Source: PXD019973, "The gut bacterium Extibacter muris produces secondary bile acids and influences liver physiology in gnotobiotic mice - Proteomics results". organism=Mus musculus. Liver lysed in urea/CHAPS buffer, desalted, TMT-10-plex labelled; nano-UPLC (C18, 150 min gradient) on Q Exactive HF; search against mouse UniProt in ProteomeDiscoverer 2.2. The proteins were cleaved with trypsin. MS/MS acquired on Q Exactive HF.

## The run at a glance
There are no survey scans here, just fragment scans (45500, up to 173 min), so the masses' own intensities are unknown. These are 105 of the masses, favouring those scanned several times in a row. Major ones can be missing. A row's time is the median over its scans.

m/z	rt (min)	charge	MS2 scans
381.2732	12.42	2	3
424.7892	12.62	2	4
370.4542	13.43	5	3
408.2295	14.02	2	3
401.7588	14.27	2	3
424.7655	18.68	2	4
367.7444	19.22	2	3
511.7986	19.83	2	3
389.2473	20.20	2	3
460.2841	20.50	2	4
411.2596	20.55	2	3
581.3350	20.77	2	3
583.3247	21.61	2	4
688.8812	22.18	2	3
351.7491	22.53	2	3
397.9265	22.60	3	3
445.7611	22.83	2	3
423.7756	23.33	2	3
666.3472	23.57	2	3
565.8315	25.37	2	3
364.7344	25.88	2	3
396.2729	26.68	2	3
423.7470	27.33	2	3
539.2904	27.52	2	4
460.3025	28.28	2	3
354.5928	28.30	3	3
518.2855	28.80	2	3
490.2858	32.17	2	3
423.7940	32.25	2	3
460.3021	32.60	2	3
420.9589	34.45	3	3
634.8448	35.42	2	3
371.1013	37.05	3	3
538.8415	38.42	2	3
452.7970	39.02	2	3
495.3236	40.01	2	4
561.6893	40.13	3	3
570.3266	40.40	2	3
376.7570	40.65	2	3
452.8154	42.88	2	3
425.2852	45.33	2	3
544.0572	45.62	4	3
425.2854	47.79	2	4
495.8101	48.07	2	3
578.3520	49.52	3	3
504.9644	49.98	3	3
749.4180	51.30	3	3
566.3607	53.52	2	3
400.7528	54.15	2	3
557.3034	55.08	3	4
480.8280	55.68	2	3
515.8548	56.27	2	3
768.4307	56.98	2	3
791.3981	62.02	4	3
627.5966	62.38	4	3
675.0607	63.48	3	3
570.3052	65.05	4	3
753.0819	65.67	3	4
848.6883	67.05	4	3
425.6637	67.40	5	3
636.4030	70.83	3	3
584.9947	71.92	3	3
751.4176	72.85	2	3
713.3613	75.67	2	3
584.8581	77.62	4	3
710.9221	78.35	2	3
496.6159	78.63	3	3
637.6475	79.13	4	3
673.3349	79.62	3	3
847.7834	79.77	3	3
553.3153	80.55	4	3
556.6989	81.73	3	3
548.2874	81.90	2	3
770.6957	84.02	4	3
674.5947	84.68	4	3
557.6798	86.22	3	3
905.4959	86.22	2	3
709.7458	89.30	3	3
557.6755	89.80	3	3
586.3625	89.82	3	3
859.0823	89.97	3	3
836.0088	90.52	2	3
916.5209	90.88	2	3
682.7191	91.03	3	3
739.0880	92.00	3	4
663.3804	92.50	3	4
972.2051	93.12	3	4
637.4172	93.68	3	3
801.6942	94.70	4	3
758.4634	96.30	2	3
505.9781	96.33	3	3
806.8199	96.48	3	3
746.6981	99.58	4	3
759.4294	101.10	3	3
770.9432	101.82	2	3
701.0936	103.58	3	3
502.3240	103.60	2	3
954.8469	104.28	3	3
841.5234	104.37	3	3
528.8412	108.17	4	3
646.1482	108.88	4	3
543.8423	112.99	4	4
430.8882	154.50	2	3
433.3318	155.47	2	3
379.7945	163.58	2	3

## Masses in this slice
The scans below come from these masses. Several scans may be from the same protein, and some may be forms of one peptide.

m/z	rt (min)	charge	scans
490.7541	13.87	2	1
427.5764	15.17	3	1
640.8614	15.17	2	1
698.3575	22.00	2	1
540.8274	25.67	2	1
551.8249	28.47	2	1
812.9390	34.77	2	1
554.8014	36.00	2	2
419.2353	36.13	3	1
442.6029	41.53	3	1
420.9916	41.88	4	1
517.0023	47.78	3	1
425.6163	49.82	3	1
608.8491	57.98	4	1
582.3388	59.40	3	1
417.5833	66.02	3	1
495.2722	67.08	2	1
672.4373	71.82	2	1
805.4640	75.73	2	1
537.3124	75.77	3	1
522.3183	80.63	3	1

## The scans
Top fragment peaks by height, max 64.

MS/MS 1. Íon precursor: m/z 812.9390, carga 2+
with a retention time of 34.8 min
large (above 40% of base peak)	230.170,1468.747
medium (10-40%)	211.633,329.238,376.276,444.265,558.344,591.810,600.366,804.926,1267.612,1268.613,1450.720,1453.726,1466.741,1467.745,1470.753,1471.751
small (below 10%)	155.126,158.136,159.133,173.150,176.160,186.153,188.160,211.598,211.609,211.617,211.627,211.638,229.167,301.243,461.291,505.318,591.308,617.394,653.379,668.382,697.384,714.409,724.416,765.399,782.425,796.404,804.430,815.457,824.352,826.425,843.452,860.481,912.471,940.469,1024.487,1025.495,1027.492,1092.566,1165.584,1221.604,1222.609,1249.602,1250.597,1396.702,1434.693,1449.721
Fragment assignments:
y1 +K[TMT6plex]	376.28
y2 +E	505.32
y3 +Y	668.38
y4 +N	782.43
y7²⁺ +RNE	591.31
b1 +[TMT6plex]-V	329.24
b2 +D	444.27
b3 +R	600.37
b4 +N	714.41
b5 +E	843.45
b8 +NYE	1249.60
y4-NH3	765.40
b4-NH3	697.38
b5-NH3	826.43
b6-NH3	940.47
a1	301.24
a5	815.46
a8	1221.60
prec-NH3²⁺	804.43
tag ion	230.17
a8 M+1	1222.61
Peptide call: [TMT6plex]-VDRNENYEK[TMT6plex]
Match confidence: secure, 99%

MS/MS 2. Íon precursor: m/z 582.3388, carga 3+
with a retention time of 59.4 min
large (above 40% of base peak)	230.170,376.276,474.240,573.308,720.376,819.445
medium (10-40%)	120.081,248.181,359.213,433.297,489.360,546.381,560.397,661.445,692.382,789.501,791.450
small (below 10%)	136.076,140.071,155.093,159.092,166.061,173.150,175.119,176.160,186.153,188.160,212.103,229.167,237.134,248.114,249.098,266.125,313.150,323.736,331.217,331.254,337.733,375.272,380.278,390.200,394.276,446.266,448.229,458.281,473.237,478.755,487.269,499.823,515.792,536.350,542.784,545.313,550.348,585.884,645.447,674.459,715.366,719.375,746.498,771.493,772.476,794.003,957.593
Fragment assignments:
y1 +K[TMT6plex]	376.28
y2 +I	489.36
y3 +A	560.40
y4 +T	661.45
y5 +Q	789.50
b1 +[TMT6plex]-E	359.21
b2 +D	474.24
b3 +V	573.31
b4 +F	720.38
b5 +V	819.45
b6²⁺ +H	478.76
b7²⁺ +Q	542.78
y5-H2O	771.49
y5-NH3	772.48
a1	331.22
a3	545.31
a4	692.38
a5	791.45
VH internal	237.13
HQ internal	266.13
immonium F	120.08
tag ion	230.17
Peptide call: [TMT6plex]-EDVFVHQTAIK[TMT6plex]
Match confidence: secure, 99%

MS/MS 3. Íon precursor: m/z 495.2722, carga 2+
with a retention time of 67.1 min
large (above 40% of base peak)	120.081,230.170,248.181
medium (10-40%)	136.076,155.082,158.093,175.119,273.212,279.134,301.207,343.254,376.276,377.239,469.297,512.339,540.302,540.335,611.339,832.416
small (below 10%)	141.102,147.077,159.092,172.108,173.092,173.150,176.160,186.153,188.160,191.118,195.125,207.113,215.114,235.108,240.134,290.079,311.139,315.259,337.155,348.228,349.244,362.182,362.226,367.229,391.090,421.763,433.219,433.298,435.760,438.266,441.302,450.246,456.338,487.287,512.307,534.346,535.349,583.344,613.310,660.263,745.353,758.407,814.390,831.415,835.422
Fragment assignments: no assignments
Peptide call: unidentified

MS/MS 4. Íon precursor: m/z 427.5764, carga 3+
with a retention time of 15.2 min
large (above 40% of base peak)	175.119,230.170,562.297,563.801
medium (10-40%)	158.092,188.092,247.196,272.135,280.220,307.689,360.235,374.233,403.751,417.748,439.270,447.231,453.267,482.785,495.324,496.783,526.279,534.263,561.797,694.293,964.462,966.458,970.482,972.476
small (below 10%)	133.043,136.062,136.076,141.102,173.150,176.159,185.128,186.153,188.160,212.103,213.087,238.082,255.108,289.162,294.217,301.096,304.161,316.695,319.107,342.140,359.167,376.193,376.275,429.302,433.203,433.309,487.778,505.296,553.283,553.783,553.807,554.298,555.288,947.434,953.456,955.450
Fragment assignments:
y1 +R	175.12
y2 +N	289.16
y3 +S	376.19
y4 +A	447.23
y5 +S	534.26
y6 +C[Carbamidomethyl]	694.29
b1²⁺ +[TMT6plex]-K[TMT6plex]	294.22
b2²⁺ +C[Carbamidomethyl]	374.23
b3²⁺ +S	417.75
b4²⁺ +A	453.27
b5²⁺ +S	496.78
b6²⁺ +N	553.81
y1-NH3	158.09
y2-NH3	272.14
y3-NH3	359.17
b5-H2O²⁺	487.78
C[Carbamidomethyl]SA-H2O internal	301.10
C[Carbamidomethyl]SA internal	319.11
immonium C(cam)	133.04
tag ion	230.17
Peptide call: [TMT6plex]-K[TMT6plex]C[Carbamidomethyl]SASNR
Match confidence: secure, 99%

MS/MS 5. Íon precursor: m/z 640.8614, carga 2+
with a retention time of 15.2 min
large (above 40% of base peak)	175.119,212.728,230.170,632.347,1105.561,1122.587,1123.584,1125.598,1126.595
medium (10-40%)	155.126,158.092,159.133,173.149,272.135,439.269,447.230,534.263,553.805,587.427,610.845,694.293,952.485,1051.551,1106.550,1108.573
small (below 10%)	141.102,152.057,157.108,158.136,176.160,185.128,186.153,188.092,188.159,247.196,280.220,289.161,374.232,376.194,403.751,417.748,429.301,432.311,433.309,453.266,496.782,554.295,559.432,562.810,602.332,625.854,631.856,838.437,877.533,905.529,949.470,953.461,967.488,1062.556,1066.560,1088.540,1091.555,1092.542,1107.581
The same neutral mass as scan 4, in a different charge state and at about the same time. Recurring here: that scan's b5²⁺, b6²⁺, y1, y2, y3, y4, y5 and y6.
Fragment assignments:
y1 +R	175.12
y2 +N	289.16
y3 +S	376.19
y4 +A	447.23
y5 +S	534.26
y6 +C[Carbamidomethyl]	694.29
b1 +[TMT6plex]-K[TMT6plex]	587.43
b4 +C[Carbamidomethyl]SA	905.53
b4²⁺	453.27
b5²⁺ +S	496.78
b6²⁺ +N	553.81
y1-H2O	157.11
y1-NH3	158.09
y2-NH3	272.14
a1	559.43
a4	877.53
prec-H2O²⁺	631.86
prec-NH3²⁺	632.35
tag ion	230.17
Peptide call: [TMT6plex]-K[TMT6plex]C[Carbamidomethyl]SASNR
Match confidence: secure, 99%

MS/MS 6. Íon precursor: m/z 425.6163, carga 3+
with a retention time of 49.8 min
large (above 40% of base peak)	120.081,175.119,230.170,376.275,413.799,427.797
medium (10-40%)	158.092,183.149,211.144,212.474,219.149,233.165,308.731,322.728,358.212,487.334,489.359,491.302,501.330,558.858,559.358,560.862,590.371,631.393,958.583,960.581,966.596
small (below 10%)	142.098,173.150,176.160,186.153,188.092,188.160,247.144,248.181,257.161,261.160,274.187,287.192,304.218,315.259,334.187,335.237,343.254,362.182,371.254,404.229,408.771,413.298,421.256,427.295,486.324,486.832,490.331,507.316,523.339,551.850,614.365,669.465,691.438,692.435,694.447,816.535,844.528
Fragment assignments:
y1 +R	175.12
y2 +V	274.19
y3 +F	421.26
y5 +PL	631.39
b1 +[TMT6plex]-G	287.19
b2²⁺ +K[TMT6plex]	322.73
b3²⁺ +P	371.25
b4²⁺ +L	427.80
b5²⁺ +F	501.33
y1-NH3	158.09
y2-NH3	257.16
y3-NH3	404.23
y5-NH3	614.37
PLF internal	358.21
immonium F	120.08
tag ion	230.17
Peptide call: [TMT6plex]-GK[TMT6plex]PLFVR
Match confidence: secure, 99%

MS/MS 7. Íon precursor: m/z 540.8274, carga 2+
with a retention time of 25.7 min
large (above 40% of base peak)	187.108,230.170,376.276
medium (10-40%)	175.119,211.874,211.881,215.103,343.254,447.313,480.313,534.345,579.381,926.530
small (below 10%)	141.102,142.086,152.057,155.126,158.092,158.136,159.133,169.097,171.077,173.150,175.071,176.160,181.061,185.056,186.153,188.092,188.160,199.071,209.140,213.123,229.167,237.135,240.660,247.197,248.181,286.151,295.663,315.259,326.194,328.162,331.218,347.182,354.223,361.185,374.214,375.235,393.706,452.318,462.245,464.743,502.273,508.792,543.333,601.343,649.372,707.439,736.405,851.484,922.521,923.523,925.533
Fragment assignments:
y1 +R	175.12
y3 +AQ	374.21
y4 +Q	502.27
y5 +V	601.34
b1 +[TMT6plex]-I	343.25
b2 +H	480.31
b3 +V	579.38
b4 +Q	707.44
b4²⁺	354.22
y1-NH3	158.09
y2-NH3	286.15
a1	315.26
a2	452.32
tag ion	230.17
Peptide call: [TMT6plex]-IHVQAQR
Match confidence: probable, 95%

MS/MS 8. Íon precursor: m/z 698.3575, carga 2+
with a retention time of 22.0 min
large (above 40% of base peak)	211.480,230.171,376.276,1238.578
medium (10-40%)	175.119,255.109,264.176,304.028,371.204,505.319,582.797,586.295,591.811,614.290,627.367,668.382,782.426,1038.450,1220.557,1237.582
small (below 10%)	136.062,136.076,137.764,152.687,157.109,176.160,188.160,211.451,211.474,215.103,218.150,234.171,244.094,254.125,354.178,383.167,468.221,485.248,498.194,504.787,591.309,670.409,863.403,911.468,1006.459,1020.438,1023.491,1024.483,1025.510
Against scan 1, this peptide measures about 229.16 Da lighter. Shared peaks include that scan's y1, y2, y3, y4 and y7²⁺. Moved by the same mass: that scan's b2 to 215.10, b3 to 371.20, b4 to 485.25, b5 to 614.29, b8 to 1020.44.
Fragment assignments:
y1 +K[TMT6plex]	376.28
y2 +E	505.32
y3 +Y	668.38
y4 +N	782.43
y5 +E	911.47
y6 +N	1025.51
y7²⁺ +R	591.31
b2 +VD	215.10
b3 +R	371.20
b4 +N	485.25
b5 +E	614.29
b8 +NYE	1020.44
y7-NH3²⁺	582.80
b3-NH3	354.18
b4-NH3	468.22
a5	586.30
immonium Y	136.08
tag ion	230.17
Peptide call: VDRNENYEK[TMT6plex]
Match confidence: secure, 99%

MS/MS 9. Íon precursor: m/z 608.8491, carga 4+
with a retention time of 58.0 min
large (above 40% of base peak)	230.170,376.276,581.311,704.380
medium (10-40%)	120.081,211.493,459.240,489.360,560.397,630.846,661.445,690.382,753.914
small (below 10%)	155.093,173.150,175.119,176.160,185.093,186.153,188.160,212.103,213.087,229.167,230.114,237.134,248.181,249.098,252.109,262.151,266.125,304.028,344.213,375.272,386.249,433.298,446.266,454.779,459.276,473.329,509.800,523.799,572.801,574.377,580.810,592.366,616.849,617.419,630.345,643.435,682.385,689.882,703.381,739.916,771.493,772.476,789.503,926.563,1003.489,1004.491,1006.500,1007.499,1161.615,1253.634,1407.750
Compared with scan 2, the neutral mass is about 687.37 Da heavier. Recurring here: that scan's y1, y2, y3, y4 and y5. Moved by the same mass: scan 2's b2 to 1161.62 (b6 here), b4 to 1407.75 (b8 here).
Fragment assignments:
y1 +K[TMT6plex]	376.28
y2 +I	489.36
y3 +A	560.40
y4 +T	661.45
y5 +Q	789.50
y6 +H	926.56
b1 +[TMT6plex]-N	344.21
b2 +D	459.24
b4²⁺ +TK[TMT6plex]	459.28
b5²⁺ +E	523.80
b6 +D	1161.62
b6²⁺	581.31
b7²⁺ +V	630.85
b8 +F	1407.75
b8²⁺	704.38
b9²⁺ +V	753.91
y4-H2O	643.44
y5-H2O	771.49
y5-NH3	772.48
y5-H2O²⁺	386.25
y6-H2O²⁺	454.78
b6-NH3²⁺	572.80
QT-H2O internal	212.10
QT internal	230.11
VH internal	237.13
HQ internal	266.13
DTK[TMT6plex]E internal	703.38
immonium F	120.08
tag ion	230.17
Peptide call: [TMT6plex]-NDTK[TMT6plex]EDVFVHQTAIK[TMT6plex]
Match confidence: secure, 99%

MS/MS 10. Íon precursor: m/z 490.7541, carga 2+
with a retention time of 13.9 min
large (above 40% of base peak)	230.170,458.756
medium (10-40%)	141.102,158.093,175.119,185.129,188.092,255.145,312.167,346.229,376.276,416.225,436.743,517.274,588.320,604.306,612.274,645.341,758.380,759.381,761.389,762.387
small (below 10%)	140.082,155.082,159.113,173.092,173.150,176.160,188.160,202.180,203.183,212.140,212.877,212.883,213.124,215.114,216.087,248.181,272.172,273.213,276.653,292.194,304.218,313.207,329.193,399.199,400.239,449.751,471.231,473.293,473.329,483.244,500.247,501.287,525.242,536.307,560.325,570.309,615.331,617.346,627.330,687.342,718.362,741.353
Fragment assignments:
y1 +R	175.12
y2 +P	272.17
y3 +G	329.19
y4 +S	416.23
y5 +T	517.27
y6 +S	604.31
y1-NH3	158.09
y2-NH3	255.15
y3-NH3	312.17
y4-NH3	399.20
y5-NH3	500.25
b2-CH4SO	400.24
b3-CH4SO	501.29
b4-CH4SO	588.32
b5-CH4SO	645.34
prec-CH4SO²⁺	458.76
tag ion	230.17
Peptide call: [TMT6plex]-M[Oxidation]STSGPR
Match confidence: secure, 99%

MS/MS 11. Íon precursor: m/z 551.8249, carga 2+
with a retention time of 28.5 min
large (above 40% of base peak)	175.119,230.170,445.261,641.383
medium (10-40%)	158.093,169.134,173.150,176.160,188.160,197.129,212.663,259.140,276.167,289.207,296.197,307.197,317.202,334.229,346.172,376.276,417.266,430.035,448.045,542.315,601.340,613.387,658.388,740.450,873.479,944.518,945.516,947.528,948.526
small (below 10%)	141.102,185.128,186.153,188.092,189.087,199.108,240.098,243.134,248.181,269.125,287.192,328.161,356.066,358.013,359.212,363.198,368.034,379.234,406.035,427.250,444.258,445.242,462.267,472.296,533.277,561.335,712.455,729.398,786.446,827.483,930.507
Fragment assignments:
y1 +R	175.12
y2 +T	276.17
y3 +S	363.20
y4 +V	462.27
y5 +V	561.34
y6 +P	658.39
y7 +Q	786.45
b1 +[TMT6plex]-S	317.20
b2 +Q	445.26
b3 +P	542.32
b4 +V	641.38
b5 +V	740.45
b6 +S	827.48
y1-NH3	158.09
y2-NH3	259.14
y3-NH3	346.17
y4-H2O	444.26
y4-NH3	445.24
b2-H2O	427.25
a1	289.21
a2	417.27
a4	613.39
a5	712.46
PV-CO internal	169.13
ST internal	189.09
PV internal	197.13
PVV internal	296.20
tag ion	230.17
Peptide call: [TMT6plex]-SQPVVSTR
Match confidence: secure, 99%

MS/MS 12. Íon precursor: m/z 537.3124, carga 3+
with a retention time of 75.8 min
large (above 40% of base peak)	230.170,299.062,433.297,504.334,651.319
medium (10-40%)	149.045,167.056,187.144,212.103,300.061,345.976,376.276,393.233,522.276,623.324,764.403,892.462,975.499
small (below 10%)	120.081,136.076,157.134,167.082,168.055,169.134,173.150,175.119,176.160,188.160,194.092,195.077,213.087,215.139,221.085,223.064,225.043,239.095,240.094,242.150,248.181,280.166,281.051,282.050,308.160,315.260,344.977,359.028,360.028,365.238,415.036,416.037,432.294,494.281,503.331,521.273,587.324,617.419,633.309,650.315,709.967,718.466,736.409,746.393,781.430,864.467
Fragment assignments:
y1 +K[TMT6plex]	376.28
y2 +G	433.30
y3 +A	504.33
y4 +L	617.42
y5 +T	718.47
b1 +[TMT6plex]-Y	393.23
b2 +E	522.28
b3 +E	651.32
b4 +L	764.40
b5 +Q	892.46
b3-H2O	633.31
b4-H2O	746.39
b6-H2O	975.50
a1	365.24
a2	494.28
a3	623.32
a4	736.41
a5	864.47
TL-CO internal	187.14
TL internal	215.14
LQ internal	242.15
immonium Y	136.08
tag ion	230.17
Peptide call: [TMT6plex]-YEELQTLAGK[TMT6plex]
Match confidence: secure, 99%

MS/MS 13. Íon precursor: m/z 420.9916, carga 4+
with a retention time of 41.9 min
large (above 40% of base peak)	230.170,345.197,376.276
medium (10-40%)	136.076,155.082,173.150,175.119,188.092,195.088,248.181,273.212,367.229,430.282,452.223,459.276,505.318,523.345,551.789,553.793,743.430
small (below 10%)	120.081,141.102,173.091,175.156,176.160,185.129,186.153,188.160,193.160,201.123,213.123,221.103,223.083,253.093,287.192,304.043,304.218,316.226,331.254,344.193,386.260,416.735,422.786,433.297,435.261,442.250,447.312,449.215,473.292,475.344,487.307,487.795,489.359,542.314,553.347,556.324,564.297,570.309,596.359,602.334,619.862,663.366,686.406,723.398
Fragment assignments:
y1 +K[TMT6plex]	376.28
y2 +V	475.34
y3²⁺ +R	316.23
y5²⁺ +LD	430.28
y5³⁺	287.19
y6²⁺ +D	487.80
y7²⁺ +H	556.32
b1 +[TMT6plex]-D	345.20
b2 +P	442.25
b3 +Q	570.31
a3	542.31
prec-NH3⁴⁺	416.74
tag ion	230.17
Peptide call: [TMT6plex]-DPQHDLDRVK[TMT6plex]
Match confidence: secure, 99%

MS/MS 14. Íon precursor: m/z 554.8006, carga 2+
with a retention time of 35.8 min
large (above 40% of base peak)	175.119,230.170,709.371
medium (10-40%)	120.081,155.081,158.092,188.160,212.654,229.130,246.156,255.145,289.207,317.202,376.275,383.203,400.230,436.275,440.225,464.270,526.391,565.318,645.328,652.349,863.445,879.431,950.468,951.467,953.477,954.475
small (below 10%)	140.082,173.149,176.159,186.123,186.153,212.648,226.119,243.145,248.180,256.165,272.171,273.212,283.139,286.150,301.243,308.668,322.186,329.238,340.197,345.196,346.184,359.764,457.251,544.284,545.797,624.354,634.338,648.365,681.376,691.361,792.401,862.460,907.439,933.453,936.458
Fragment assignments:
y1 +R	175.12
y2 +A	246.16
y4 +PG	400.23
y5 +G	457.25
y5²⁺	229.13
y6 +S	544.28
y7 +T	645.33
y8 +F	792.40
b1 +[TMT6plex]-S	317.20
b2 +F	464.27
b3 +T	565.32
b4 +S	652.35
b5 +G	709.37
b7 +PG	863.45
y1-NH3	158.09
y3-NH3	286.15
y4-NH3	383.20
y5-NH3	440.23
b4-H2O	634.34
b5-H2O	691.36
a1	289.21
a2	436.28
a4	624.35
a5	681.38
prec-H2O²⁺	545.80
GP internal	155.08
PGA internal	226.12
GPGA internal	283.14
immonium F	120.08
tag ion	230.17
Peptide call: [TMT6plex]-SFTSGPGAR
Match confidence: secure, 99%

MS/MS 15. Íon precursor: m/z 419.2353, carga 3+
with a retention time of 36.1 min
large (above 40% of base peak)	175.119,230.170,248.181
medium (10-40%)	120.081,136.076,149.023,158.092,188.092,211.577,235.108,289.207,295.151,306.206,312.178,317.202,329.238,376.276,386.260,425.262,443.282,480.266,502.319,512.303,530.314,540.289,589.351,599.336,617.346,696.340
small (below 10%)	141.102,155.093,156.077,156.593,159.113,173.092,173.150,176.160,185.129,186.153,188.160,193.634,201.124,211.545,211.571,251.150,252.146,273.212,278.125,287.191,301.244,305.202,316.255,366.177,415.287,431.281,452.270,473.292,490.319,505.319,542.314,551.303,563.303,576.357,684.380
Fragment assignments:
y1 +R	175.12
y2 +H	312.18
y2²⁺	156.59
y3 +L	425.26
y4 +D	540.29
b1 +[TMT6plex]-V	329.24
b2 +G	386.26
b3 +G	443.28
b4 +S	530.31
b5 +S	617.35
y1-NH3	158.09
y2-NH3	295.15
b4-H2O	512.30
b5-H2O	599.34
a1	301.24
a3	415.29
a4	502.32
a5	589.35
DLH internal	366.18
tag ion	230.17
Peptide call: [TMT6plex]-VGGSSVDLHR
Match confidence: secure, 99%

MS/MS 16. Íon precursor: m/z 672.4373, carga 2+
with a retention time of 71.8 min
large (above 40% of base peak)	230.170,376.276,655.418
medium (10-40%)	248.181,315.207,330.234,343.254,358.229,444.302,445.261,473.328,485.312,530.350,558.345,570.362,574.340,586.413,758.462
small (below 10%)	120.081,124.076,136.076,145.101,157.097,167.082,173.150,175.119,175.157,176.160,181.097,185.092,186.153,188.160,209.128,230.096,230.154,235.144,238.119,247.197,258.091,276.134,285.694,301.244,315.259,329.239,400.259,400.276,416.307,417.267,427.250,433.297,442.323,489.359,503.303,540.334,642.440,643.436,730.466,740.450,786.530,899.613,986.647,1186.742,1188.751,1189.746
Fragment assignments:
y1 +K[TMT6plex]	376.28
y2 +L	489.36
y3 +P	586.41
y5 +LS	786.53
y6 +L	899.61
y7 +S	986.65
b1 +[TMT6plex]-Q	358.23
b2 +S	445.26
b3 +L	558.35
b5 +LS	758.46
y7-NH3²⁺	485.31
b2-H2O	427.25
b3-H2O	540.33
b5-H2O	740.45
a1	330.23
a2	417.27
a3	530.35
a5	730.47
tag ion	230.17
Peptide call: [TMT6plex]-QSLLSPLK[TMT6plex]
Match confidence: secure, 99%

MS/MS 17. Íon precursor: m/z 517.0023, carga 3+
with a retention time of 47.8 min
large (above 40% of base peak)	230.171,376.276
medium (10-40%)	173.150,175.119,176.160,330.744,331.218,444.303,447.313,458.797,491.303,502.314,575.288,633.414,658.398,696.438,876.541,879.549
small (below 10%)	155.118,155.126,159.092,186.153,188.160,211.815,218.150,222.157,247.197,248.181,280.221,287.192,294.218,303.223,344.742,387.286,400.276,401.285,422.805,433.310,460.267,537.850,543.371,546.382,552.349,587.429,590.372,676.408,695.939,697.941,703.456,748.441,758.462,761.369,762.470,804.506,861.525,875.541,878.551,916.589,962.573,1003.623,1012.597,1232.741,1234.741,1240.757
Fragment assignments:
y1 +K[TMT6plex]	376.28
y2 +A	447.31
y3 +V	546.38
y4 +S	633.41
y5 +D	748.44
y6 +L	861.53
y7 +T	962.57
b1 +[TMT6plex]-K[TMT6plex]	587.43
b1²⁺	294.22
b2²⁺ +T	344.74
b3²⁺ +L	401.29
b4 +D	916.59
b4²⁺	458.80
b5 +S	1003.62
b5²⁺	502.31
tag ion	230.17
Peptide call: [TMT6plex]-K[TMT6plex]TLDSVAK[TMT6plex]
Match confidence: secure, 99%

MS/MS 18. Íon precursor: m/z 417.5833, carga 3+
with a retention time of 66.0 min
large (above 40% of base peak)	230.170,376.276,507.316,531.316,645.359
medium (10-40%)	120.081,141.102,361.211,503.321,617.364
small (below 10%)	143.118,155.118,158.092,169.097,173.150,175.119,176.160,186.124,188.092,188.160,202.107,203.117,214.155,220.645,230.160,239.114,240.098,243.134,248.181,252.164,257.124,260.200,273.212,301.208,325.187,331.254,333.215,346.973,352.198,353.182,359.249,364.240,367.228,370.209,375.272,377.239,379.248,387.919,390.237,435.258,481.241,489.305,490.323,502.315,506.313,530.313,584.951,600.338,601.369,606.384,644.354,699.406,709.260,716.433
Fragment assignments:
y1 +K[TMT6plex]	376.28
y2 +M	507.32
y3 +V	606.38
b1 +[TMT6plex]-M	361.21
b3 +GI	531.32
b4 +N	645.36
y1-NH3	359.25
y2-H2O	489.31
a1	333.22
a2	390.24
a3	503.32
a4	617.36
tag ion	230.17
Peptide call: [TMT6plex]-MGINVMK[TMT6plex]
Match confidence: probable, 95%

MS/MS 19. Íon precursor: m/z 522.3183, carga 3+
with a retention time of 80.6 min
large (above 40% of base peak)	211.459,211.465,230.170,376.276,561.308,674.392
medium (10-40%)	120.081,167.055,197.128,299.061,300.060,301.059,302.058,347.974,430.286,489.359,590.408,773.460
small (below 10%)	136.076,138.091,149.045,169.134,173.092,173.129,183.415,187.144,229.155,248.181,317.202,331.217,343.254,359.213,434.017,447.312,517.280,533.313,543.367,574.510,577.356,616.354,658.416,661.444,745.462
Fragment assignments:
y1 +K[TMT6plex]	376.28
y2 +L	489.36
y3 +T	590.41
y4 +A	661.44
b1 +[TMT6plex]-T	331.22
b3 +TE	561.31
b4 +L	674.39
b5 +V	773.46
a3	533.31
a5	745.46
AT internal	173.09
tag ion	230.17
Peptide call: [TMT6plex]-TTELVMATLK[TMT6plex]
Match confidence: secure, 99%

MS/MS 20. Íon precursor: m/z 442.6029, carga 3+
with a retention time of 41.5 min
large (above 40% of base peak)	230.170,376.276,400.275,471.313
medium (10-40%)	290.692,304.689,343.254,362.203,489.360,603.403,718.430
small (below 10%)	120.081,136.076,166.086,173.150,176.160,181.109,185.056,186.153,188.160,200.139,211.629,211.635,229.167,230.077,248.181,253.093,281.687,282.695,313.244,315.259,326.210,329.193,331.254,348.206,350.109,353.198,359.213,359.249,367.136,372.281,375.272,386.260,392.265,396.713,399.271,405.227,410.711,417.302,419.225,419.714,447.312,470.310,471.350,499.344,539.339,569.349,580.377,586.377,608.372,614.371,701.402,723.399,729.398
Fragment assignments:
y1 +K[TMT6plex]	376.28
y2 +L	489.36
y3 +N	603.40
y4 +D	718.43
b1 +[TMT6plex]-L	343.25
b2 +G	400.28
b3 +A	471.31
b4 +H	608.37
b4²⁺	304.69
b5 +D	723.40
b5²⁺	362.20
b6²⁺ +N	419.23
y1-NH3	359.25
y2-H2O	471.35
y3-NH3	586.38
y4-NH3	701.40
b5-H2O²⁺	353.20
b6-NH3²⁺	410.71
a1	315.26
a2	372.28
a4	580.38
DN internal	230.08
HD internal	253.09
HDN internal	367.14
tag ion	230.17
Peptide call: [TMT6plex]-LGAHDNLK[TMT6plex]
Match confidence: secure, 99%

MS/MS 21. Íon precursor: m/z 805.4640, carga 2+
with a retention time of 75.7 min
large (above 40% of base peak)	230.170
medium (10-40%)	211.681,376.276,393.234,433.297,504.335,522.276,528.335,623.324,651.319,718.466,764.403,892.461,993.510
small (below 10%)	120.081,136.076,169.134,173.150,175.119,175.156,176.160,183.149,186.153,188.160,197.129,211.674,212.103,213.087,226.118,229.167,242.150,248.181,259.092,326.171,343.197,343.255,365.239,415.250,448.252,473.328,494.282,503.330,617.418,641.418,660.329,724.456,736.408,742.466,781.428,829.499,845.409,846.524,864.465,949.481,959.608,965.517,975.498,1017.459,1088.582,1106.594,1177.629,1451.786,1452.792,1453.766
The same neutral mass as scan 12, in a different charge state and at about the same time. The peaks in common include that scan's b3, b4, b5, y1, y2, y3, y4 and y5.
Fragment assignments:
y1 +K[TMT6plex]	376.28
y2 +G	433.30
y3 +A	504.34
y4 +L	617.42
y5 +T	718.47
y6 +Q	846.52
y7 +L	959.61
b1 +[TMT6plex]-Y	393.23
b2 +E	522.28
b3 +E	651.32
b4 +L	764.40
b5 +Q	892.46
b6 +T	993.51
b7 +L	1106.59
b8 +A	1177.63
y6-NH3	829.50
y6-NH3²⁺	415.25
b6-H2O	975.50
b7-H2O	1088.58
a1	365.24
a2	494.28
a3	623.32
a4	736.41
a5	864.47
a6	965.52
LQ internal	242.15
EE internal	259.09
LQT internal	343.20
immonium Y	136.08
tag ion	230.17
Peptide call: [TMT6plex]-YEELQTLAGK[TMT6plex]
Match confidence: secure, 99%

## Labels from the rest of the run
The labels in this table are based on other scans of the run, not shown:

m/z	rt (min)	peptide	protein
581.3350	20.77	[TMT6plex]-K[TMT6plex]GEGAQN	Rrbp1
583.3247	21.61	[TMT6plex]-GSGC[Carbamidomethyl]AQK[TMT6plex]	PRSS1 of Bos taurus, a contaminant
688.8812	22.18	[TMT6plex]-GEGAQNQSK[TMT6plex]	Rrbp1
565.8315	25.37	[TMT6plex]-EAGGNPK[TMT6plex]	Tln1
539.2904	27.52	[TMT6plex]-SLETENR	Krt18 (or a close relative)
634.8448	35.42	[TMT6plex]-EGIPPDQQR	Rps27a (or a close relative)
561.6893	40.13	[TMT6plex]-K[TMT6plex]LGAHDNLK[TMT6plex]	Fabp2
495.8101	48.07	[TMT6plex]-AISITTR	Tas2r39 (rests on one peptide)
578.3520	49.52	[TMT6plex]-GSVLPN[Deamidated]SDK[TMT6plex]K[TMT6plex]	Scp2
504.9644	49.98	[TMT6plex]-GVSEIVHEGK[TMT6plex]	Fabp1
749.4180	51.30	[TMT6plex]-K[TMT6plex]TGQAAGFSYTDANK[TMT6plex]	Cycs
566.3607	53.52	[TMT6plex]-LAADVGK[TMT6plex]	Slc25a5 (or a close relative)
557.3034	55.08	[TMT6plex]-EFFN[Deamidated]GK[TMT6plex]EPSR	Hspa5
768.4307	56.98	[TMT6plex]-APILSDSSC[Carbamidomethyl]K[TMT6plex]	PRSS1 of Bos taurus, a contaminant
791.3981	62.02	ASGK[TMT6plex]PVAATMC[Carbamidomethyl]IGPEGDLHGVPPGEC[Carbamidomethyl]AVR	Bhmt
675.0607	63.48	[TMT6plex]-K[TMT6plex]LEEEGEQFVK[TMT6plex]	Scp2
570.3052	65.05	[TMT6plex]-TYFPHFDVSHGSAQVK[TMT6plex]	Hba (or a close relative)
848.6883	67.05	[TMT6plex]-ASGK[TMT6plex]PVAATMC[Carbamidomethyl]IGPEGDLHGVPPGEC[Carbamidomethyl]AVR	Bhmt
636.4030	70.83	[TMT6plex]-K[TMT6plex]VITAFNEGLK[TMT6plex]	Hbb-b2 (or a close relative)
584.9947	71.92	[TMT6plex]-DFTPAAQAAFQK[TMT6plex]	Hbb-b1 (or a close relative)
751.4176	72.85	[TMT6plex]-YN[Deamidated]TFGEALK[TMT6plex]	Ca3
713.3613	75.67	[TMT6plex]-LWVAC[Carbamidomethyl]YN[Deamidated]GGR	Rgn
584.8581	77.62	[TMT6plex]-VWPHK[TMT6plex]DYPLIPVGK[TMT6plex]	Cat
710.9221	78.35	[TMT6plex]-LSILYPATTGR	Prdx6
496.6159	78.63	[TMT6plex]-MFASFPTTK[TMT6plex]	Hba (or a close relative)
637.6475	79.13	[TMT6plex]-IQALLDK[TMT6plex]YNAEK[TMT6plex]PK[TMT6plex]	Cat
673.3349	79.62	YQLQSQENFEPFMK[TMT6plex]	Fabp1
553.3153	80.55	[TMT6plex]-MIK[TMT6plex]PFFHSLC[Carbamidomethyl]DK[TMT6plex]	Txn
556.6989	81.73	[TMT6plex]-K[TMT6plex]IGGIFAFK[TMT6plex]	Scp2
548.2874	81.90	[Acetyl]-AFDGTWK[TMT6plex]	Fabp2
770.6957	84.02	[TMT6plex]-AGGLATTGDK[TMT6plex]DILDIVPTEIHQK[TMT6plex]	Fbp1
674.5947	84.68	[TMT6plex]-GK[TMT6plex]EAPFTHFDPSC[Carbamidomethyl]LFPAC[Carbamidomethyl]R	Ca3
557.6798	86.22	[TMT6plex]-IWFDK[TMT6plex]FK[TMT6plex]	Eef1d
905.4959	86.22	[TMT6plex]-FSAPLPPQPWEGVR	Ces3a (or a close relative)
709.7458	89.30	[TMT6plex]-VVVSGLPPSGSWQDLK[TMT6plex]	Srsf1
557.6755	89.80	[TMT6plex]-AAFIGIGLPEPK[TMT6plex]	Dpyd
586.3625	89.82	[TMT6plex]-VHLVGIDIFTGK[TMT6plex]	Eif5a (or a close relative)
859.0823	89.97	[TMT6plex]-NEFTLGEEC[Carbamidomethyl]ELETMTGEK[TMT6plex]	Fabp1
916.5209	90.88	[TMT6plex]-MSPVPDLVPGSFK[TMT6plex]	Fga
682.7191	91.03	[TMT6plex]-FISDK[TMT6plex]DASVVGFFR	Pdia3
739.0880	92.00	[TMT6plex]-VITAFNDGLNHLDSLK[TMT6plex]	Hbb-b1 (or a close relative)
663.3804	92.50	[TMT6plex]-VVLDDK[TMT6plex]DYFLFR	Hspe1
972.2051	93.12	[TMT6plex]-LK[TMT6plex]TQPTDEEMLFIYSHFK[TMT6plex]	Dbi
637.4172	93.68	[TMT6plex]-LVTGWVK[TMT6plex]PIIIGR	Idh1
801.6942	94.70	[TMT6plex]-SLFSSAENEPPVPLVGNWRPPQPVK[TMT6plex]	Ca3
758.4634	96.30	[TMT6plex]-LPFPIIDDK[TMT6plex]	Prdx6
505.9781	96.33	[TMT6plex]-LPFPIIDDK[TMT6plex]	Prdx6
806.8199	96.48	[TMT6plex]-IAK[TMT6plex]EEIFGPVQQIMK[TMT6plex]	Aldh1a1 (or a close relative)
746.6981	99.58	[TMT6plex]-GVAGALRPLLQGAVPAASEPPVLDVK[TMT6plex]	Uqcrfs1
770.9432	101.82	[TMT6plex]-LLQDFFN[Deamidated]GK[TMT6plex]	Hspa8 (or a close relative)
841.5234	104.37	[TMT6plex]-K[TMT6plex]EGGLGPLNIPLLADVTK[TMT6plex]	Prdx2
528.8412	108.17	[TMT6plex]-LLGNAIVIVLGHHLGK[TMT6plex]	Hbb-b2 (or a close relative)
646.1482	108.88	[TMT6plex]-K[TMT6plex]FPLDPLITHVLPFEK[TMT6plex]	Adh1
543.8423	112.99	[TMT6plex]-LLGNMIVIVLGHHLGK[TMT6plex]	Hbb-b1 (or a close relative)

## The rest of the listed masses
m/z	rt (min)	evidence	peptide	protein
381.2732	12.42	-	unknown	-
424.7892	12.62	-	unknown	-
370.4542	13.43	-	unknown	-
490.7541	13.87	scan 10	[TMT6plex]-M[Oxidation]STSGPR	Krt8 (or a close relative)
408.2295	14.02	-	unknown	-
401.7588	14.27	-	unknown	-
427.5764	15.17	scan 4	[TMT6plex]-K[TMT6plex]C[Carbamidomethyl]SASNR	Rps21
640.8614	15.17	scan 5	[TMT6plex]-K[TMT6plex]C[Carbamidomethyl]SASNR	Rps21
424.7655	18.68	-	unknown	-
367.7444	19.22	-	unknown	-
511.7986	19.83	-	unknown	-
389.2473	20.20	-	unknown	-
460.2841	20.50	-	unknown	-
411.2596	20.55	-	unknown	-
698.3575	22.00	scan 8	VDRNENYEK[TMT6plex]	Fabp2
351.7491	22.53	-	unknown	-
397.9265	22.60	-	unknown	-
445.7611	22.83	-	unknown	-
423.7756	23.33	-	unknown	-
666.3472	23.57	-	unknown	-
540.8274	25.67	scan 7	[TMT6plex]-IHVQAQR	Slirp
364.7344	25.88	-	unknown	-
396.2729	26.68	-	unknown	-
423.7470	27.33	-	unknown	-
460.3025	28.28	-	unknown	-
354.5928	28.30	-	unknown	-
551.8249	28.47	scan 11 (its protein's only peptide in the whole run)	[TMT6plex]-SQPVVSTR	Fam114a2 (rests on one peptide)
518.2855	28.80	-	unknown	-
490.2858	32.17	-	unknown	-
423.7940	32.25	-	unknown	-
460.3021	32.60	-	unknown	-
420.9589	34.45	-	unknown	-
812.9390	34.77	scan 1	[TMT6plex]-VDRNENYEK[TMT6plex]	Fabp2
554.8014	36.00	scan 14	[TMT6plex]-SFTSGPGAR	Krt8 (or a close relative)
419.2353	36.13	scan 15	[TMT6plex]-VGGSSVDLHR	Ctnnd1
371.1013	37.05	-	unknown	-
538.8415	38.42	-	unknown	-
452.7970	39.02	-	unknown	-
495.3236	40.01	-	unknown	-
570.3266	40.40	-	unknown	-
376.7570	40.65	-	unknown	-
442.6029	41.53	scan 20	[TMT6plex]-LGAHDNLK[TMT6plex]	Fabp2
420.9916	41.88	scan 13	[TMT6plex]-DPQHDLDRVK[TMT6plex]	Uqcrfs1
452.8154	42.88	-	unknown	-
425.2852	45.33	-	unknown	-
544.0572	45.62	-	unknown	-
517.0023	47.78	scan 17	[TMT6plex]-K[TMT6plex]TLDSVAK[TMT6plex]	Lmna
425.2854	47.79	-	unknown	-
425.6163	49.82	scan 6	[TMT6plex]-GK[TMT6plex]PLFVR	Uqcrfs1
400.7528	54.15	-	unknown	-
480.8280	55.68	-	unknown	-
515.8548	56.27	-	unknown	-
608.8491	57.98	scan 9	[TMT6plex]-NDTK[TMT6plex]EDVFVHQTAIK[TMT6plex]	Ybx1 (or a close relative)
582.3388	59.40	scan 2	[TMT6plex]-EDVFVHQTAIK[TMT6plex]	Ybx1 (or a close relative)
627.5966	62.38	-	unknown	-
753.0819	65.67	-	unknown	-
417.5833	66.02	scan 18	[TMT6plex]-MGINVMK[TMT6plex]	Fabp2
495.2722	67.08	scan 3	unknown	-
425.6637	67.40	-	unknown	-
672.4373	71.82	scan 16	[TMT6plex]-QSLLSPLK[TMT6plex]	Krt8 (or a close relative)
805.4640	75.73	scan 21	[TMT6plex]-YEELQTLAGK[TMT6plex]	Krt8 (or a close relative)
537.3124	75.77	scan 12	[TMT6plex]-YEELQTLAGK[TMT6plex]	Krt8 (or a close relative)
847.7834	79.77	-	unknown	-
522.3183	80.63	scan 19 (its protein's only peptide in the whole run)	[TMT6plex]-TTELVMATLK[TMT6plex]	Uqcc3 (rests on one peptide)
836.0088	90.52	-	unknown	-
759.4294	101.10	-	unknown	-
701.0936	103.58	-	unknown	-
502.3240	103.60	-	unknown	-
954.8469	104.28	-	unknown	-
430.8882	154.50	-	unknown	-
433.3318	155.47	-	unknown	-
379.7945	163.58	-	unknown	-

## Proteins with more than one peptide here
- Scans 1, 8, 18 and 20: 3 peptides of Fatty acid-binding protein, intestinal (Fabp2, P55050). These scans cover residues 9-17, 22-28 and 31-38 of its 132 residues.
- Scans 2 and 9: 2 peptides of Y-box-binding protein 1 (Ybx1, P62960). These scans cover residues 76-90 of its 322 residues. Each could also come from a close relative.
- Scans 6 and 13: 2 peptides of Cytochrome b-c1 complex subunit Rieske, mitochondrial (Uqcrfs1, Q9CR68). These scans cover residues 171-177 and 197-206 of its 274 residues.
- Scans 10, 12, 14, 16 and 21: 4 peptides of Keratin, type II cytoskeletal 8 (Krt8, P11679). These scans cover residues 12-18, 24-32, 76-83 and 292-301 of its 490 residues.